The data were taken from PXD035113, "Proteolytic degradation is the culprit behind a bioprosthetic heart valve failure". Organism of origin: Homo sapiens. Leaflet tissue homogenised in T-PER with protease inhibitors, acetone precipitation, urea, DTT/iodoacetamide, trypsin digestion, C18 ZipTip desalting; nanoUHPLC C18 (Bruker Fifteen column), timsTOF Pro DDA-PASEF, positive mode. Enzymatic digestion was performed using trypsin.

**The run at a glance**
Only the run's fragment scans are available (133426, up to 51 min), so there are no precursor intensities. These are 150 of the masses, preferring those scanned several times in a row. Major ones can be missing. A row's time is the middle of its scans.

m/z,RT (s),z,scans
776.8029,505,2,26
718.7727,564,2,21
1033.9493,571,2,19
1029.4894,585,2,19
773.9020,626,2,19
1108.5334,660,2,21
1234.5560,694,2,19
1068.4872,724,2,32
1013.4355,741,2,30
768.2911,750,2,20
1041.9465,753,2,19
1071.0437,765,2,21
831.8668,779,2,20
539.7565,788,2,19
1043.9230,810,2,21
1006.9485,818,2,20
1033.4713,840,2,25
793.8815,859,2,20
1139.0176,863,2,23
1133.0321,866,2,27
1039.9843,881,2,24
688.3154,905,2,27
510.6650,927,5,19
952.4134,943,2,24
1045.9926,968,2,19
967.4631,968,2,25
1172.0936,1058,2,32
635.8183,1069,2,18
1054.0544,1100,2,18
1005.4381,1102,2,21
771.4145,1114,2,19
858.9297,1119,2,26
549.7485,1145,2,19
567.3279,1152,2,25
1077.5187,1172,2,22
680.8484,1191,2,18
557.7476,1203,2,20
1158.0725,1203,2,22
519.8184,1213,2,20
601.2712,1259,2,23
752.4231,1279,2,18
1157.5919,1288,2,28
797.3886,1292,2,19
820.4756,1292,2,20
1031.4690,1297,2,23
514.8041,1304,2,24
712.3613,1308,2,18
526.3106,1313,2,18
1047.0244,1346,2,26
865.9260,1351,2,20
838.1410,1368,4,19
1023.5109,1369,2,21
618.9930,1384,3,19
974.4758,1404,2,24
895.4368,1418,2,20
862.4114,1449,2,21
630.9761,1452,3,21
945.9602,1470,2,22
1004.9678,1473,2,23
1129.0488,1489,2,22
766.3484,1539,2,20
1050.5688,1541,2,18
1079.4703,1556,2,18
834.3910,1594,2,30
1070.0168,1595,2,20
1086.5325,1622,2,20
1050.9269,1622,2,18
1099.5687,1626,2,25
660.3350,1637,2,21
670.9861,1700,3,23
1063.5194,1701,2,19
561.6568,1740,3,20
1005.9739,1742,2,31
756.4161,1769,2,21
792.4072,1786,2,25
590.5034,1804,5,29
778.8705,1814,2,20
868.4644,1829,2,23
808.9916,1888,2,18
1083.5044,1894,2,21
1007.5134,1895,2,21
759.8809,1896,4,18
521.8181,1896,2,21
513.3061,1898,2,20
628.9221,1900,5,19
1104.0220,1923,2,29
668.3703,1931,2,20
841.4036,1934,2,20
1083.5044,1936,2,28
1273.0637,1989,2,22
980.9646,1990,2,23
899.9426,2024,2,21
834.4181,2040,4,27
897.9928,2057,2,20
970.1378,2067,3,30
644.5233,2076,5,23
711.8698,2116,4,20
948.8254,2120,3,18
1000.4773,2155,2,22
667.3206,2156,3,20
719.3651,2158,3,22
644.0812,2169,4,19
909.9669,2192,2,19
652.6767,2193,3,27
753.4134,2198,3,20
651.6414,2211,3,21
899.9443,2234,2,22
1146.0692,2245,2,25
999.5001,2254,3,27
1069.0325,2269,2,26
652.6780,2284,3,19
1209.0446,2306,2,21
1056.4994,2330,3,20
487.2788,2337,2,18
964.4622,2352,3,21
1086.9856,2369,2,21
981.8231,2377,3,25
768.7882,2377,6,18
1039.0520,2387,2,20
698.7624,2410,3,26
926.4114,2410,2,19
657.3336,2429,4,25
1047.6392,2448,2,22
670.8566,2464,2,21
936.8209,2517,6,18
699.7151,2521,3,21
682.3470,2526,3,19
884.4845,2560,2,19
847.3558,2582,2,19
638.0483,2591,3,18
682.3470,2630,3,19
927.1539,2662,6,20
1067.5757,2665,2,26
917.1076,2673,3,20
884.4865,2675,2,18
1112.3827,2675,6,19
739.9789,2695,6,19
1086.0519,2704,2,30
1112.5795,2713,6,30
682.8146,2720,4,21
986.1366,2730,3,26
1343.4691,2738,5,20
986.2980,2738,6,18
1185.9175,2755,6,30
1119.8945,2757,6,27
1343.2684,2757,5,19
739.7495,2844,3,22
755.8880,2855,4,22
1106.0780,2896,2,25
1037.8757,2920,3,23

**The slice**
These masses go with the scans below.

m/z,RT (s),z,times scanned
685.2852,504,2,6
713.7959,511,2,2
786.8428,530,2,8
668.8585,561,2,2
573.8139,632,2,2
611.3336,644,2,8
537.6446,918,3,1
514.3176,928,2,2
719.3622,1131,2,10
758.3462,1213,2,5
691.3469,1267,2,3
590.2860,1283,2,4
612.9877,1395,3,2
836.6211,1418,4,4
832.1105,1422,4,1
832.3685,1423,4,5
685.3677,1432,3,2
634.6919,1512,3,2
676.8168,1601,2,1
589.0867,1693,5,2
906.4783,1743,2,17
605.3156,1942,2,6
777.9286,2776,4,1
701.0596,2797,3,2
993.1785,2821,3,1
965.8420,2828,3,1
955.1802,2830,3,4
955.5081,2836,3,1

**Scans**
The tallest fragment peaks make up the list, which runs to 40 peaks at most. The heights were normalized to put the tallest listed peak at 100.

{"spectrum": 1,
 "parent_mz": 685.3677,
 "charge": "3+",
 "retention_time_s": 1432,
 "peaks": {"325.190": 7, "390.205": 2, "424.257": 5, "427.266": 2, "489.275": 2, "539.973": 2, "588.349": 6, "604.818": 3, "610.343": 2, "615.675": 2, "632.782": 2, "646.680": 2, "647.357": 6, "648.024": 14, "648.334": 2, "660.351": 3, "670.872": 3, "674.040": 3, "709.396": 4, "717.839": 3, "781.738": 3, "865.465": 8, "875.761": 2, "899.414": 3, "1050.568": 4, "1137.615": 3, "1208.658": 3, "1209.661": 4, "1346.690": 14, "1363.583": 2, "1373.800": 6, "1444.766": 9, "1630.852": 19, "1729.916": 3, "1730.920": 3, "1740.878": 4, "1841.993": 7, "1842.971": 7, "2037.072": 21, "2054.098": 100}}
Ion assignments: 390.205: y3, 489.275: y4, 588.349: y5, 1050.568: y9, 1137.615: y10, 1208.658: y11, 604.818: y11^2+, 1444.766: y13, 1630.852: y14, 1729.916: y15, 865.465: y15^2+, 1842.971: y16, 647.357: y17^3+, 325.190: b3, 424.257: b4, 610.343: b5, 709.396: b6, 2054.098: precursor, 1209.661: y11 iso1, 1730.920: y15 iso1
Peptide matches:
  NPLVWVHASPEHVVVTRN - high

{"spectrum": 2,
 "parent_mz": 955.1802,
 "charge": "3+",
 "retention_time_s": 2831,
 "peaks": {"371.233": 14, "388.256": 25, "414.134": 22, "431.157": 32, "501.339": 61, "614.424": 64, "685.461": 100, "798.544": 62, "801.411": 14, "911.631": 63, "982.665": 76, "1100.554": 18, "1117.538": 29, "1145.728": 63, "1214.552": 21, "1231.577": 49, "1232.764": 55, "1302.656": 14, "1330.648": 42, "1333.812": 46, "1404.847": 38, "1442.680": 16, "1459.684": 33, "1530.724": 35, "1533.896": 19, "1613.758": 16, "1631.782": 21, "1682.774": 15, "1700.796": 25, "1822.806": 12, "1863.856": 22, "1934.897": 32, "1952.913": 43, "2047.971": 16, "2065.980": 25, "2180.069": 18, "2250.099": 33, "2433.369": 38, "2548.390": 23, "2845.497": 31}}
Ion assignments: 388.256: y3, 501.339: y4, 614.424: y5, 685.461: y6, 798.544: y7, 911.631: y8, 982.665: y9, 1145.728: y10, 1232.764: y11, 1333.812: y12, 1404.847: y13, 1533.896: y14, 2433.369: y22, 2548.390: y23, 431.157: b3, 1117.538: b9, 1231.577: b10, 1330.648: b11, 1459.684: b12, 1530.724: b13, 1631.782: b14, 1952.913: b17, 2065.980: b18, 2250.099: b20, 371.233: y3-NH3, 1214.552: b10-NH3, 1613.758: b14-H2O, 1700.796: b15-H2O, 1863.856: b16-H2O, 1934.897: b17-H2O, 2047.971: b18-H2O, 1302.656: a11
Peptide matches:
  WEDPGKQLYNVEATSYALLALLQLK - high

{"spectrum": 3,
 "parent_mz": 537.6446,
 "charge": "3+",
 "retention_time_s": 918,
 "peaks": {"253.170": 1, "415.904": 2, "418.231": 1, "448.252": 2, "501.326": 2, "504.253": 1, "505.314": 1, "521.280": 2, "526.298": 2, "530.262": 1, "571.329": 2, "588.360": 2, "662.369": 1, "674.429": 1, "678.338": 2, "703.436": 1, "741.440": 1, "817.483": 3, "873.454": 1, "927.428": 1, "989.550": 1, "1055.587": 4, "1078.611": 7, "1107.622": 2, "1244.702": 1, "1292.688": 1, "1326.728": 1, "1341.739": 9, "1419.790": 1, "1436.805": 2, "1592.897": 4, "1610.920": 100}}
Ion assignments: 501.326: y4, 588.360: y5, 1107.622: y10, 1244.702: y11, 1341.739: y12, 1436.805: b13, 571.329: y5-NH3, 741.440: y7-NH3, 989.550: y9-NH3, 662.369: y12-H2O^2+, 253.170: b2-NH3, 418.231: b7-H2O^2+, 1419.790: b13-NH3, 1610.920: precursor
Peptide matches:
  IRPHTFTGLSGLRR - fairly high

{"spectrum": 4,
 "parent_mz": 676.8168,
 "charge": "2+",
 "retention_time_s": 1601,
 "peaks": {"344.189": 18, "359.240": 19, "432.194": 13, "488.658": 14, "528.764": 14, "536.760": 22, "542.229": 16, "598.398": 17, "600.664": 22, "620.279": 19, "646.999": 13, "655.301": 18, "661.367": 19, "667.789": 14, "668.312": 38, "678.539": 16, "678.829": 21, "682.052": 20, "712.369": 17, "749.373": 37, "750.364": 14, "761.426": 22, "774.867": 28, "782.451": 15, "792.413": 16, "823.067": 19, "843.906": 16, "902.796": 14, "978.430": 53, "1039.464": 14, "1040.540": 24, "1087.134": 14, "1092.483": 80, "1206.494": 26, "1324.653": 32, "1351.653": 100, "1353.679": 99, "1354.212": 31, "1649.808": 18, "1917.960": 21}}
Ion assignments: 359.240: y3, 749.373: y6, 978.430: y8, 1092.483: y9, 620.279: y10^2+, 668.312: precursor-NH3^2+
Peptide matches:
  LFNDNTEC[Carbamidomethyl]LAR - high

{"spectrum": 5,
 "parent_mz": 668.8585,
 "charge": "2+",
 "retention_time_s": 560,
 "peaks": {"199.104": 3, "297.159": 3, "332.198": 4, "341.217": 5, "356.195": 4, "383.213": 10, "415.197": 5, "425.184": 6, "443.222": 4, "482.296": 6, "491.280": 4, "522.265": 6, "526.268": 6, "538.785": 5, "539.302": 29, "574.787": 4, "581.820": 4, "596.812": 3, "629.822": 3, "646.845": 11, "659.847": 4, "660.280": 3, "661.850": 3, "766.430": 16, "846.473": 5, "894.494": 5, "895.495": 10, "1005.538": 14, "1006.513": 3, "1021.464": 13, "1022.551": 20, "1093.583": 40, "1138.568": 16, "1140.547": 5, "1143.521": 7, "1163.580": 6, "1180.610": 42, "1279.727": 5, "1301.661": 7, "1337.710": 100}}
Ion assignments: 383.213: y3, 539.302: y5, 766.430: y7, 894.494: y8, 1022.551: y9, 1093.583: y10, 1180.610: y11, 443.222: b4, 538.785: y10-NH3^2+, 1163.580: y11-NH3, 297.159: b3-H2O, 659.847: precursor-H2O^2+
Peptide matches:
  [Carbamidomethyl]-VSAQQVQGVHAR - fairly high

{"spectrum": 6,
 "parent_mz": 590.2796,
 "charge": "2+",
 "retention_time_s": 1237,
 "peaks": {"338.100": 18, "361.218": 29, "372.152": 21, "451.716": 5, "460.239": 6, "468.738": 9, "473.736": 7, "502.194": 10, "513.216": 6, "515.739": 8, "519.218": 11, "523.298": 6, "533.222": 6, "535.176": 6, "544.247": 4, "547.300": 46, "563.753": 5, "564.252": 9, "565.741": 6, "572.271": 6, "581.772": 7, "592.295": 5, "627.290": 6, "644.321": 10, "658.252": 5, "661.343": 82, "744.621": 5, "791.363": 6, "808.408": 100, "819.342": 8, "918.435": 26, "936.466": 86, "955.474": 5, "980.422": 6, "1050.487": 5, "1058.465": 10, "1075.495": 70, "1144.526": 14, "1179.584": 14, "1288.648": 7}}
Ion assignments: 361.218: y3, 547.300: y4, 661.343: y5, 808.408: y6, 936.466: y7, 468.738: y7^2+, 372.152: b3, 519.218: b4, 819.342: b6, 644.321: y5-NH3, 502.194: b4-NH3, 581.772: precursor-NH3^2+
Peptide matches:
  NEQFNWVSR - high

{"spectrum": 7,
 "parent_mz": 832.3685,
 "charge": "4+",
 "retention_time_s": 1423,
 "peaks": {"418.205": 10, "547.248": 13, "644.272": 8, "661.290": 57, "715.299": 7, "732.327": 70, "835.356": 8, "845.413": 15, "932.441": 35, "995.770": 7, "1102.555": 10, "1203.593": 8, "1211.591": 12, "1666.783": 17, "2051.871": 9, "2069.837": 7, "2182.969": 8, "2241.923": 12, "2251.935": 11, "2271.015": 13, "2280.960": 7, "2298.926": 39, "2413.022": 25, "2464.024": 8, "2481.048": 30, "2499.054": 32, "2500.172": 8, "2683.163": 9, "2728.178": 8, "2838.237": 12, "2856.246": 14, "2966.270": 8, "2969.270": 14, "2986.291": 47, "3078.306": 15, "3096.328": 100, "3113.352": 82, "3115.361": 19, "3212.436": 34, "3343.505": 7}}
Ion assignments: no ion series assigned
Peptide matches: unassigned

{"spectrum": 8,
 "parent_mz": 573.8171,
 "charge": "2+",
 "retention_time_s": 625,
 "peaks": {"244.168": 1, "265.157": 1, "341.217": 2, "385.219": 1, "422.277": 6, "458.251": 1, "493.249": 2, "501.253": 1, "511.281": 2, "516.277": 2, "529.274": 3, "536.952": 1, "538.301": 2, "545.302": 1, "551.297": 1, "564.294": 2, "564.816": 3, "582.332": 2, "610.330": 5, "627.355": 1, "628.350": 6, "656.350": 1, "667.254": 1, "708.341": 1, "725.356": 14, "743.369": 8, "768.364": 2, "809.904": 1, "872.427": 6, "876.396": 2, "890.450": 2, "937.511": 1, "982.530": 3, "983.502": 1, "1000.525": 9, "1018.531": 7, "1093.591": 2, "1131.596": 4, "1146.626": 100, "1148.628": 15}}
Ion assignments: no ion series assigned
Peptide matches: none found

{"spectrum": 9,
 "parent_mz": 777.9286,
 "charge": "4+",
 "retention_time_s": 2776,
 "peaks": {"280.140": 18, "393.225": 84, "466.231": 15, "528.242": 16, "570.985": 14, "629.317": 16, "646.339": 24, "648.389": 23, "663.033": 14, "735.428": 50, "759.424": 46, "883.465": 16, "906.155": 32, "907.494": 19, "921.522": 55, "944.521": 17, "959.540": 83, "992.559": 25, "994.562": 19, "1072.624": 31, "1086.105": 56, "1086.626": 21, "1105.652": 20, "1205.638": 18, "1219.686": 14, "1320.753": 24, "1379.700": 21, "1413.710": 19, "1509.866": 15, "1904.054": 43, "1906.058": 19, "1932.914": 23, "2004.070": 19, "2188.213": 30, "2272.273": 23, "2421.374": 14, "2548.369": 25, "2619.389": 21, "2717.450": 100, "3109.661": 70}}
Ion assignments: 648.389: y6, 735.428: y7, 921.522: y9, 992.559: y10, 1105.652: y11, 1904.054: y18, 1086.105: y21^2+, 2272.273: y22, 2548.369: y24, 2619.389: y25, 906.155: y26^3+, 280.140: b3, 393.225: b4, 1205.638: b12, 1413.710: b14, 2004.070: b19
Peptide matches:
  AAHLPAEFTPAVHASLDKFLASVSTVLTSK - fairly high

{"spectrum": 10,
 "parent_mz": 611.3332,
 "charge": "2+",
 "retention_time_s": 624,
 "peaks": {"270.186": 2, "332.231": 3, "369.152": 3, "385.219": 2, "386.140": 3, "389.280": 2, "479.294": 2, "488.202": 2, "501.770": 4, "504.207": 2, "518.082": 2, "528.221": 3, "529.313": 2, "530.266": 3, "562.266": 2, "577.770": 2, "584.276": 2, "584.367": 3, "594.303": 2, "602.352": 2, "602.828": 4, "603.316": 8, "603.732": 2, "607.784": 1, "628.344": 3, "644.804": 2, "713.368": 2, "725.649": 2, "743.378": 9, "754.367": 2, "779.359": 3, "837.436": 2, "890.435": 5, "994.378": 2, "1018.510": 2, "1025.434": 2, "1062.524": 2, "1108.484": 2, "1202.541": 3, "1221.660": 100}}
Ion assignments: 332.231: y2, 479.294: y3, 837.436: y7, 385.219: b3, 628.344: b6, 743.378: b7, 890.435: b8, 602.828: precursor-NH3^2+, 1221.660: precursor
Peptide matches:
  RLDGSVDFK[Carbamidomethyl]K - very low

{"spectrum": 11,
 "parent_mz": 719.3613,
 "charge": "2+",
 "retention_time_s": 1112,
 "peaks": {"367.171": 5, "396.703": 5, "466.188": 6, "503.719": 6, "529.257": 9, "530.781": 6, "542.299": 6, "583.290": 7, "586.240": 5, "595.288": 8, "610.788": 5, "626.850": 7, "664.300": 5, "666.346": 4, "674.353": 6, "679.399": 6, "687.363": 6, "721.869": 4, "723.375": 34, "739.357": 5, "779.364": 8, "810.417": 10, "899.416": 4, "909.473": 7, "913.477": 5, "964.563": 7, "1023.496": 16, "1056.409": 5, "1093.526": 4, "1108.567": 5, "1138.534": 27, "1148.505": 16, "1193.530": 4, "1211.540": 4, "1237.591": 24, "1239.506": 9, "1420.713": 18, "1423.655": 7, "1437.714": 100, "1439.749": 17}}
Ion assignments: 723.375: y6, 1023.496: y8, 1138.534: y9, 1237.591: y10, 529.257: b5, 610.788: y10-NH3^2+, 1437.714: precursor
Peptide matches:
  SIVDNWPENHVK - fairly high

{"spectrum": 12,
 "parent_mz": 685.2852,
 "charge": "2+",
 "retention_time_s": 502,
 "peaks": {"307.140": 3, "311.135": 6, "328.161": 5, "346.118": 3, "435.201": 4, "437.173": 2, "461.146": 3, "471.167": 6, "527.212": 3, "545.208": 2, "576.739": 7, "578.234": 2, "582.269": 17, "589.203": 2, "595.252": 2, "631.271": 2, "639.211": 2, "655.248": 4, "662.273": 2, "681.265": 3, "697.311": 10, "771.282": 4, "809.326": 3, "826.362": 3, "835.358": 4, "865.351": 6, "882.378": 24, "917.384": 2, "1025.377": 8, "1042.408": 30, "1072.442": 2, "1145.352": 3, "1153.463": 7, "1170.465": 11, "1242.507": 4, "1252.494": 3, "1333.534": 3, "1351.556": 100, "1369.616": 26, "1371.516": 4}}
Ion assignments: 307.140: y2, 435.201: y3, 582.269: y4, 882.378: y7, 1042.408: y8, 1170.465: y9, 328.161: b3, 545.208: b5, 865.351: y7-NH3, 1025.377: y8-NH3, 311.135: b3-NH3, 471.167: b4-NH3, 346.118: int QC[Carbamidomethyl]G, 461.146: int C[Carbamidomethyl]GQD
Peptide matches:
  QAQC[Carbamidomethyl]GQDFQC[Carbamidomethyl]K - high

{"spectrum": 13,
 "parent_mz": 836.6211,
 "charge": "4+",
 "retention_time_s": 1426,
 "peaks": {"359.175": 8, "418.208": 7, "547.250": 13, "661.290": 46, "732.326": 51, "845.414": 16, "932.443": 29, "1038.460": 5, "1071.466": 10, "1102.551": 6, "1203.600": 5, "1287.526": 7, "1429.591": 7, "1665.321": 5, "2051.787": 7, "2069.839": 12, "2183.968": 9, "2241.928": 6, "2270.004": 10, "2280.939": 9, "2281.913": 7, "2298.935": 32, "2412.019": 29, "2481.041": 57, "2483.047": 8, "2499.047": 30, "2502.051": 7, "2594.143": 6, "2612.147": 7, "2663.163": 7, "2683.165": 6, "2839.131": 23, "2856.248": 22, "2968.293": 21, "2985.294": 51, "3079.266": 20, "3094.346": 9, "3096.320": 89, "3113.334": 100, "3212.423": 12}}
Ion assignments: 418.208: y3, 547.250: y4, 661.290: y5, 732.326: y6, 845.414: y7, 932.443: y8, 1102.551: y10, 1203.600: y11, 2856.248: y24, 2985.294: y25, 3113.334: y26, 1038.460: y26^3+, 3212.423: y27, 1071.466: y27^3+, 359.175: b3, 2069.839: b16, 2241.928: b18, 2298.935: b19, 2412.019: b20, 2499.047: b21, 2612.147: b22, 2683.165: b23, 2968.293: y25-NH3, 3096.320: y26-NH3, 2280.939: b19-H2O, 2281.913: b19-NH3, 2481.041: b21-H2O, 2594.143: b22-H2O
Peptide matches:
  MVQEQC[Carbamidomethyl]C[Carbamidomethyl]HSQLEELHC[Carbamidomethyl]ATGISLANEQDR - high

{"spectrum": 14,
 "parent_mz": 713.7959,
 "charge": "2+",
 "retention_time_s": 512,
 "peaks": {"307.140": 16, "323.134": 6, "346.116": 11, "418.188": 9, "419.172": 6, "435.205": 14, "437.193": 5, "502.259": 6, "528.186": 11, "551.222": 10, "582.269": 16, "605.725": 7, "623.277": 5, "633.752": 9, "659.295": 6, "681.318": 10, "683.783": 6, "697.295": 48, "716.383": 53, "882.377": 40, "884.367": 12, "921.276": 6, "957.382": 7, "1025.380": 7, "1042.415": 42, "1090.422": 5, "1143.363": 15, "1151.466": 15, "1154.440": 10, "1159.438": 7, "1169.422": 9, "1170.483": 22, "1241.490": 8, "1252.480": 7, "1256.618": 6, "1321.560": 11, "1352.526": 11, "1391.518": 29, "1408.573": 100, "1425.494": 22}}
Ion assignments: no ion series assigned
Peptide matches: unassigned

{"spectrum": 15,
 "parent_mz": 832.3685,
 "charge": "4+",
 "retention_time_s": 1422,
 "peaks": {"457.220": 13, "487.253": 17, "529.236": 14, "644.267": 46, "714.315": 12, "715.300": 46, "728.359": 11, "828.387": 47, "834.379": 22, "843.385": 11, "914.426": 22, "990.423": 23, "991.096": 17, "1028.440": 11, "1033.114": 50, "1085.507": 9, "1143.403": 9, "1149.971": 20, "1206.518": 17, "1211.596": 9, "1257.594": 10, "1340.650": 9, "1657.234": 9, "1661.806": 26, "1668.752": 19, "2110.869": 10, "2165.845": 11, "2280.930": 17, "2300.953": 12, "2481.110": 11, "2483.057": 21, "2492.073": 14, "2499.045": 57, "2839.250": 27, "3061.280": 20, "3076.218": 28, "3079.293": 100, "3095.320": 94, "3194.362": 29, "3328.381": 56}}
Ion assignments: 644.267: y5, 715.300: y6, 828.387: y7, 1085.507: y10, 1257.594: y12, 834.379: y15^2+, 2839.250: y24, 1149.971: b19^2+, 1206.518: b20^2+, 2499.045: b21, 529.236: y4-H2O, 3079.293: y26-NH3, 1143.403: b9-NH3, 2280.930: b19-H2O
Peptide matches:
  MVQEQC[Carbamidomethyl]C[Carbamidomethyl]HSQLEELHC[Carbamidomethyl]ATGISLAN[Ammonia-loss]EQDR - very low

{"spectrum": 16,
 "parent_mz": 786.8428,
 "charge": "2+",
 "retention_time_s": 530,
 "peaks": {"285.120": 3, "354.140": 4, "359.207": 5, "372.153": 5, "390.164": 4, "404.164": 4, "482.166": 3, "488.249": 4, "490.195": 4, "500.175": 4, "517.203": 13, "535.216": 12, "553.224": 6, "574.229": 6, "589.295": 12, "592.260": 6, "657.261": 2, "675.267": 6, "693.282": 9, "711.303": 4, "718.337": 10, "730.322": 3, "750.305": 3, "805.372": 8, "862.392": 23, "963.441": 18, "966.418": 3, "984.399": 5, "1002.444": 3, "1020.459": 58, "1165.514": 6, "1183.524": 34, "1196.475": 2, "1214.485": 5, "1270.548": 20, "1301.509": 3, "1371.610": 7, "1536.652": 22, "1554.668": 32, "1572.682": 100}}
Ion assignments: 359.207: y3, 488.249: y4, 589.295: y5, 718.337: y6, 805.372: y7, 862.392: y8, 963.441: y9, 1020.459: y10, 1183.524: y11, 592.260: y11^2+, 1270.548: y12, 1371.610: y13, 390.164: b5, 553.224: b6, 711.303: b8, 984.399: b11, 1214.485: b13, 1301.509: b14, 1002.444: y10-H2O, 1165.514: y11-H2O, 285.120: b4-H2O, 372.153: b5-H2O, 535.216: b6-H2O, 693.282: b8-H2O, 750.305: b9-H2O, 1196.475: b13-H2O, 1572.682: precursor
Peptide matches:
  GGSTSYGTGSETESPR - high

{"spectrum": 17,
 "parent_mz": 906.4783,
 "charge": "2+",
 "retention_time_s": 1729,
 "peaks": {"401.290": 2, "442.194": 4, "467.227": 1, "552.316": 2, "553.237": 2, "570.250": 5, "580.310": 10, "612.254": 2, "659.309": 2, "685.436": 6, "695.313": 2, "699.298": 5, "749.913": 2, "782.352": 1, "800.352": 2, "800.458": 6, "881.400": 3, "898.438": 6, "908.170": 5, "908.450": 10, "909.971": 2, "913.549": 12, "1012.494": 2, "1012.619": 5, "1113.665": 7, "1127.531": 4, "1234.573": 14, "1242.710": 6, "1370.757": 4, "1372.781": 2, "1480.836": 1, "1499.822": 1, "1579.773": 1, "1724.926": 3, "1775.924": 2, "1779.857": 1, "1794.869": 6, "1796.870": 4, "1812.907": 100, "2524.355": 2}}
Ion assignments: 401.290: y3, 685.436: y6, 800.458: y7, 913.549: y8, 1012.619: y9, 1113.665: y10, 1242.710: y11, 1370.757: y12, 749.913: y13^2+, 1724.926: y15, 442.194: b4, 570.250: b5, 699.298: b6, 800.352: b7, 1012.494: b9, 1127.531: b10, 1480.836: y13-H2O, 881.400: b8-H2O
Peptide matches:
  SPEQQETVLDGNLIIR - high

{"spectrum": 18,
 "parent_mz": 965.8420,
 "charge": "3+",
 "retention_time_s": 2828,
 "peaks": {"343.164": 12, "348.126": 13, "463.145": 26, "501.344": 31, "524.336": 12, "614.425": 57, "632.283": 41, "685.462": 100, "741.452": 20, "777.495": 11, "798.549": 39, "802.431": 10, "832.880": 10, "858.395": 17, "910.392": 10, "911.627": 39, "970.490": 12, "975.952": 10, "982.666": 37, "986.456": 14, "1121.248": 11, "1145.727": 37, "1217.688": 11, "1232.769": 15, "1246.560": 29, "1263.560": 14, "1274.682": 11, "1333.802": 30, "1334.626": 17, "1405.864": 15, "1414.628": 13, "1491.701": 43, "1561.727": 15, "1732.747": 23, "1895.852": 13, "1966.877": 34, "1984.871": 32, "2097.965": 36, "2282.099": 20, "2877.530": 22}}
Compared with scan 2, the neutral mass is about 31.99 Da heavier. The peaks in common include that scan's y5, y6, y7, y8, y9, y10, y11 and y12. Shifted by that mass: scan 2's b3 to 463.145, b10 to 1263.560, b12 to 1491.701, b17 to 1984.871, b18 to 2097.965.
Ion assignments: 501.344: y4, 614.425: y5, 685.462: y6, 798.549: y7, 911.627: y8, 982.666: y9, 1145.727: y10, 1232.769: y11, 1333.802: y12, 1274.682: y23^2+, 463.145: b3, 986.456: b8, 1263.560: b10, 632.283: b10^2+, 1491.701: b12, 1984.871: b17, 2097.965: b18, 2282.099: b20, 1246.560: b10-NH3, 1732.747: b15-H2O, 1895.852: b16-H2O, 1966.877: b17-H2O
Peptide matches:
  W[Dioxidation]EDPGKQLYNVEATSYALLALLQLK - fairly high

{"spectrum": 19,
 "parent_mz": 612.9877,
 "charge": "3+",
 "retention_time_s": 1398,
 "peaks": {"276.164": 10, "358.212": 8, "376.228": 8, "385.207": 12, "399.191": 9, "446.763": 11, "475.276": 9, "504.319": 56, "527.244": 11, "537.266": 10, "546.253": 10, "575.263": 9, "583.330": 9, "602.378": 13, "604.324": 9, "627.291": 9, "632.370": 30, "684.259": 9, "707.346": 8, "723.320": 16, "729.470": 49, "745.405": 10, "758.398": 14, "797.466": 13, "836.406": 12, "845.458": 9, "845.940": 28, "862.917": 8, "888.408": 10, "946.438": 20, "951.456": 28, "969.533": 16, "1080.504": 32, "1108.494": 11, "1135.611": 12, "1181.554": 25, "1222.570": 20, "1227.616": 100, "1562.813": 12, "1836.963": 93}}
Ion assignments: 504.319: y4, 729.470: y6, 446.763: y7^2+, 475.276: y8^2+, 1135.611: y10, 632.370: y11^2+, 845.458: y15^2+, 888.408: b8, 1108.494: b10, 845.940: b15^2+, 707.346: b13-NH3^2+, 1080.504: a10, 1836.963: precursor, 358.212: int PIF
Peptide matches:
  FTN[Ammonia-loss]DIKDAGYPKPIFK - medium

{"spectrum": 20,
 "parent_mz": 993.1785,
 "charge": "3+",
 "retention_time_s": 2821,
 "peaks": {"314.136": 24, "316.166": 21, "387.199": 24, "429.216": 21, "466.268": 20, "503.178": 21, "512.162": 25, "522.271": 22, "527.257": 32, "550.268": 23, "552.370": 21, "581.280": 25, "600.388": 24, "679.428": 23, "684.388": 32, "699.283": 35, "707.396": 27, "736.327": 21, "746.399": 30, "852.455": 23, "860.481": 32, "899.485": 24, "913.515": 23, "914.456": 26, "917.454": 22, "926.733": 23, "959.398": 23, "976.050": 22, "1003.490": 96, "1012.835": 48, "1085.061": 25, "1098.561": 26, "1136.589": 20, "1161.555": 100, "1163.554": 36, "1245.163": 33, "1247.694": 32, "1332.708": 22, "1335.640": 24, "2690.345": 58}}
Ion assignments: 1003.490: y9, 1161.555: y11, 581.280: y11^2+, 316.166: b2, 387.199: b3, 550.268: b4, 2690.345: b24, 914.456: y17-NH3^2+, 1098.561: y20-H2O^2+, 522.271: a4
Peptide matches:
  LW[Oxidation]AYLTIQQLLEQTVSASDADQQALR - low

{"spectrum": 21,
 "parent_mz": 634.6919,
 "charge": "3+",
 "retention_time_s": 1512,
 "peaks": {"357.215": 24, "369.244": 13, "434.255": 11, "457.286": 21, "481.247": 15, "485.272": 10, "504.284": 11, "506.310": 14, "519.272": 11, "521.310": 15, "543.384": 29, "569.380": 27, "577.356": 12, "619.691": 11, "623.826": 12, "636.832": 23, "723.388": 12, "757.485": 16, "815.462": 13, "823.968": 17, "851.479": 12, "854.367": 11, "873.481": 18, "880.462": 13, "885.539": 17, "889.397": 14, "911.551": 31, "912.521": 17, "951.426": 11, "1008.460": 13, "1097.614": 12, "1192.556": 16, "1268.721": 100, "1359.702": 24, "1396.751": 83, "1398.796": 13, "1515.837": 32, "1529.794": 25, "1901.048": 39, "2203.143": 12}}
Ion assignments: 543.384: y5, 757.485: y7, 885.539: y8, 1396.751: y12, 823.968: y14^2+, 873.481: y15^2+, 369.244: b3, 506.310: b4, 880.462: b7, 1359.702: b11, 1529.794: b13
Peptide matches:
  [Carbamidomethyl]-VVLHPNYHQVDIGLIK - fairly high

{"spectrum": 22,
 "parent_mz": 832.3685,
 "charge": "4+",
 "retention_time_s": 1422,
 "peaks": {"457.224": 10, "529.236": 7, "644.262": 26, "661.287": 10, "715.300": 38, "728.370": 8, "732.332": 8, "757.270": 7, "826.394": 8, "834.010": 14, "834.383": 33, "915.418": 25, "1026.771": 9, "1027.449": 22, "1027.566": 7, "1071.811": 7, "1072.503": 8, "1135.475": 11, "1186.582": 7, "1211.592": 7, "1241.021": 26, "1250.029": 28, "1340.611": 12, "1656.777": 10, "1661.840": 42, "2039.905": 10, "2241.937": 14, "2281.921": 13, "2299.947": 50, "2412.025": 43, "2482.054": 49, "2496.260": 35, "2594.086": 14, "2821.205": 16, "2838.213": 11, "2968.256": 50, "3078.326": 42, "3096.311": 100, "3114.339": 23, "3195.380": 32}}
Ion assignments: no ion series assigned
Peptide matches: not identified

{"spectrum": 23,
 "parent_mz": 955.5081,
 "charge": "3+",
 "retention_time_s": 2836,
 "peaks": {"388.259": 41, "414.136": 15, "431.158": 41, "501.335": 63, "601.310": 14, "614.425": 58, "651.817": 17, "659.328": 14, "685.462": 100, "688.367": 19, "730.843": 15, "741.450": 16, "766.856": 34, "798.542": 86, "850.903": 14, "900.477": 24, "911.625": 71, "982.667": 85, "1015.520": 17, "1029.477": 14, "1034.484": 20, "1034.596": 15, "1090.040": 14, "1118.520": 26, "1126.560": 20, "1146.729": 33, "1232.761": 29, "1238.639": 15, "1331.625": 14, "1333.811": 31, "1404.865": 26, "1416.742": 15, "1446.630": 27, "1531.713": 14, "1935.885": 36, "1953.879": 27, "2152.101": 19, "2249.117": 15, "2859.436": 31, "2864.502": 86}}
Relative to scan 2, this peptide measures about 0.98 Da heavier. The peaks in common include that scan's y5, y6, y7, y8, y9, y11, y12 and y13. Moved by the same mass: that scan's b9 to 1118.520, b11 to 1331.625, b13 to 1531.713, b17 to 1953.879.
Ion assignments: 388.259: y3, 501.335: y4, 614.425: y5, 685.462: y6, 798.542: y7, 911.625: y8, 982.667: y9, 1232.761: y11, 1333.811: y12, 1404.865: y13, 431.158: b3, 1118.520: b9, 1331.625: b11, 730.843: b12^2+, 1531.713: b13, 1953.879: b17, 1935.885: b17-H2O, 2864.502: precursor, 688.367: int PGKQ[Deamidated]LY
Peptide matches:
  WEDPGKQ[Deamidated]LYNVEATSYALLALLQLK - medium
  WEDPGKQLYN[Deamidated]VEATSYALLALLQLK - very low

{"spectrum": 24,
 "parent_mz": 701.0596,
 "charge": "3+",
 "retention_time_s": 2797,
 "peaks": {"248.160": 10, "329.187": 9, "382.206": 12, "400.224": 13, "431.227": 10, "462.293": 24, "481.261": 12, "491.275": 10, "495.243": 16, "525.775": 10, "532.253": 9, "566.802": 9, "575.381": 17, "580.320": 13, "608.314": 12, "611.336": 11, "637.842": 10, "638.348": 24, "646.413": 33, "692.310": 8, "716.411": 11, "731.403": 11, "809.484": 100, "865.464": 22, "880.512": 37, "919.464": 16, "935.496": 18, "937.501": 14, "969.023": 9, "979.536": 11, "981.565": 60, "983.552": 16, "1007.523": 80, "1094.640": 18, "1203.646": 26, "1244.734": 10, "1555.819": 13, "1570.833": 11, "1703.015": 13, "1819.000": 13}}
Ion assignments: 248.160: y2, 462.293: y4, 575.381: y5, 646.413: y6, 809.484: y7, 880.512: y8, 981.565: y9, 491.275: y9^2+, 1094.640: y10, 400.224: b5, 865.464: b10, 1007.523: b12, 611.336: b14^2+, 1570.833: y16-H2O, 382.206: b5-H2O, 1203.646: b14-H2O, 637.842: b15-H2O^2+, 969.023: b21-H2O^2+, 979.536: a12
Peptide matches:
  ASAGLLGAH[Oxidation]AAAITAYALTLTK - very low

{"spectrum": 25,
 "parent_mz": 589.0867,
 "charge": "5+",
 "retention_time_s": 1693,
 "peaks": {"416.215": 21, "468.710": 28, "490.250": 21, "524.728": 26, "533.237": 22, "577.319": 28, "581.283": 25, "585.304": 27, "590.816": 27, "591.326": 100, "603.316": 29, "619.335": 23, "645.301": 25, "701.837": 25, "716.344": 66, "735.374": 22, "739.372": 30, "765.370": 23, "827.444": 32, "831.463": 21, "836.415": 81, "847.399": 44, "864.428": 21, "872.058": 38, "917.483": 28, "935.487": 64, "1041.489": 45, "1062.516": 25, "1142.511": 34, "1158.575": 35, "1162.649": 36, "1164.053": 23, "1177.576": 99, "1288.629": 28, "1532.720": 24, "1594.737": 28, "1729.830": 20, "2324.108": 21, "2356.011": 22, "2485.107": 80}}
Ion assignments: 716.344: y6, 847.399: y7, 1041.489: y9, 1142.511: y10, 645.301: y11^2+, 701.837: y12^2+, 2485.107: y22, 872.058: y23^3+, 1532.720: y13-NH3
Peptide matches:
  TLLEC[Carbamidomethyl]GVRPGHGDFLFTGHMHFGEAR - fairly high

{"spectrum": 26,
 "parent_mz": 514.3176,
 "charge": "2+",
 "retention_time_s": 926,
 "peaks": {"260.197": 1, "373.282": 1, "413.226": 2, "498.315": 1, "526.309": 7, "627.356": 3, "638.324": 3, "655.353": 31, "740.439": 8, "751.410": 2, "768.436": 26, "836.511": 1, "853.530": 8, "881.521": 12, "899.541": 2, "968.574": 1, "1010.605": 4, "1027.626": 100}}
Ion assignments: 260.197: y2, 373.282: y3, 413.226: b4, 526.309: b5, 655.353: b6, 768.436: b7, 881.521: b8, 638.324: b6-NH3, 751.410: b7-NH3, 498.315: a5, 627.356: a6, 740.439: a7, 853.530: a8, 1027.626: precursor
Peptide matches:
  RQGALELIK - high

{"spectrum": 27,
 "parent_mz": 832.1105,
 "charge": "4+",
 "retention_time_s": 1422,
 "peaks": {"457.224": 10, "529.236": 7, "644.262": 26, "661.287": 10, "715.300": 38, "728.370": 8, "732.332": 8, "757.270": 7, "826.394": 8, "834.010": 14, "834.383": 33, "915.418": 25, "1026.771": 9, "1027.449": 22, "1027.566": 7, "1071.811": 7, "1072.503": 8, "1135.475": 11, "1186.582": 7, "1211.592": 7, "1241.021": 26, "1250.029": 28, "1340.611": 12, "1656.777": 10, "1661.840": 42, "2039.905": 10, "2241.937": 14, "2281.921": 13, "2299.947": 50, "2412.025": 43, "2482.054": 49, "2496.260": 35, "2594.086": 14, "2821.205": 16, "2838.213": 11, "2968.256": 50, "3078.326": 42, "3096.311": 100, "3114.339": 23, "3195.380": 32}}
Ion assignments: no ion series assigned
Peptide matches: unidentified

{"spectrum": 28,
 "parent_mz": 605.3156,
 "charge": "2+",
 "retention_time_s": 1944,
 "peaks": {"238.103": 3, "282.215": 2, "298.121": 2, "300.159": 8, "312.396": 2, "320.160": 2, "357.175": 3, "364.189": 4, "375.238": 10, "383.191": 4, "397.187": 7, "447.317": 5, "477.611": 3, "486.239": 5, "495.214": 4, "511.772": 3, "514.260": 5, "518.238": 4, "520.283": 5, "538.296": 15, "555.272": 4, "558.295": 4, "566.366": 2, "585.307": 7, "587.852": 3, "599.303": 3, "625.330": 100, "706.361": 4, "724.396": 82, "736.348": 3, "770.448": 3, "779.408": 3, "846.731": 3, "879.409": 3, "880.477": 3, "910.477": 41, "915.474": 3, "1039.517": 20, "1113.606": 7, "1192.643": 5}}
Ion assignments: 538.296: y5, 625.330: y6, 724.396: y7, 910.477: y8, 1039.517: y9, 300.159: b3, 486.239: b4, 585.307: b5, 520.283: y5-H2O, 364.189: int IYS
Peptide matches:
  GLEWVSVIYSG - fairly high

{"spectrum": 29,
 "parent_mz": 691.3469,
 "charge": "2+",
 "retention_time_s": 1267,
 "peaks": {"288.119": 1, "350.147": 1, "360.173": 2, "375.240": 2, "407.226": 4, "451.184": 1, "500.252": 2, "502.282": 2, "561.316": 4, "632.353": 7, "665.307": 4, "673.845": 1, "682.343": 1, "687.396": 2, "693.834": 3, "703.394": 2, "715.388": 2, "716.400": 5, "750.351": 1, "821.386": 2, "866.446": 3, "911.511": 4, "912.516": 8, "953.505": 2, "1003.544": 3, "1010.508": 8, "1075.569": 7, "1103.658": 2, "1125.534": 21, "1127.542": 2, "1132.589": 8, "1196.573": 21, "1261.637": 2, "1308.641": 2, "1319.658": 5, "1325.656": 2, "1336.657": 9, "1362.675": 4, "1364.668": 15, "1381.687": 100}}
Ion assignments: 375.240: y3, 561.316: y4, 632.353: y5, 703.394: y6, 866.446: y7, 1010.508: y9, 1125.534: y10, 1196.573: y11, 750.351: b7, 821.386: b8, 682.343: precursor-H2O^2+, 1381.687: precursor
Peptide matches:
  [Carbamidomethyl]-KADGSYAAWLSR - low
  K[Carbamidomethyl]ADGSYAAWLSR - very low

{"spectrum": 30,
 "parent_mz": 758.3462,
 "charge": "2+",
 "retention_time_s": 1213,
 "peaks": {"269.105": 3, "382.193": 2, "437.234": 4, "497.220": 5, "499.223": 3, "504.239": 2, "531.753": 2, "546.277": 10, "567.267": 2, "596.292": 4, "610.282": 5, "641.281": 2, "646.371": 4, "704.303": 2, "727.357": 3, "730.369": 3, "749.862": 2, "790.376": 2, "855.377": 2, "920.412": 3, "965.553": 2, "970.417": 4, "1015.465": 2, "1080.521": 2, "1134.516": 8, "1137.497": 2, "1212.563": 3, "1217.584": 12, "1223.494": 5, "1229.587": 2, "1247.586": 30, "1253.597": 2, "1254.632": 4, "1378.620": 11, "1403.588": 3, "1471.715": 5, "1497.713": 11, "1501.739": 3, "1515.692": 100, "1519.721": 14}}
Ion assignments: 546.277: y4, 920.412: y7, 1134.516: y9, 1247.586: y10, 1378.620: y11, 269.105: b2, 382.193: b3, 497.220: b4, 596.292: b5, 855.377: b7, 970.417: b8, 1229.587: y10-H2O, 1515.692: precursor
Peptide matches:
  HMLDVMQDHFSR - high

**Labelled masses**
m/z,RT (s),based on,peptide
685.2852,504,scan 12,QAQC[Carbamidomethyl]GQDFQC[Carbamidomethyl]K
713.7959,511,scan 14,unlabelled
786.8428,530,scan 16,GGSTSYGTGSETESPR
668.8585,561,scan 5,[Carbamidomethyl]-VSAQQVQGVHAR
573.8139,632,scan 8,unlabelled
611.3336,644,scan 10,RLDGSVDFK[Carbamidomethyl]K (only a guess)
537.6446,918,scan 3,IRPHTFTGLSGLRR
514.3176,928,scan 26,RQGALELIK
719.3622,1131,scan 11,SIVDNWPENHVK
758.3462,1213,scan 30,HMLDVMQDHFSR
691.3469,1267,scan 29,[Carbamidomethyl]-KADGSYAAWLSR (site uncertain)
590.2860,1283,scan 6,NEQFNWVSR
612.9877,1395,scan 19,FTN[Ammonia-loss]DIKDAGYPKPIFK (uncertain)
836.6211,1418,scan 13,MVQEQC[Carbamidomethyl]C[Carbamidomethyl]HSQLEELHC[Carbamidomethyl]ATGISLANEQDR
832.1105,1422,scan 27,unlabelled
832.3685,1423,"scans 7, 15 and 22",MVQEQC[Carbamidomethyl]C[Carbamidomethyl]HSQLEELHC[Carbamidomethyl]ATGISLAN[Ammonia-loss]EQDR (only a guess)
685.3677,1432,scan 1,NPLVWVHASPEHVVVTRN
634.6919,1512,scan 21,[Carbamidomethyl]-VVLHPNYHQVDIGLIK
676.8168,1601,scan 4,LFNDNTEC[Carbamidomethyl]LAR
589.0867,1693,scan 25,TLLEC[Carbamidomethyl]GVRPGHGDFLFTGHMHFGEAR
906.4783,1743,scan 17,SPEQQETVLDGNLIIR
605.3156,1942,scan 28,GLEWVSVIYSG
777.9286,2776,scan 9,AAHLPAEFTPAVHASLDKFLASVSTVLTSK
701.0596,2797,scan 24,ASAGLLGAH[Oxidation]AAAITAYALTLTK (only a guess)
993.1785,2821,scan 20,LW[Oxidation]AYLTIQQLLEQTVSASDADQQALR (only a guess)
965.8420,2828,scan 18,W[Dioxidation]EDPGKQLYNVEATSYALLALLQLK
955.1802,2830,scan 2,WEDPGKQLYNVEATSYALLALLQLK
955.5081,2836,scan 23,WEDPGKQ[Deamidated]LYNVEATSYALLALLQLK (site uncertain)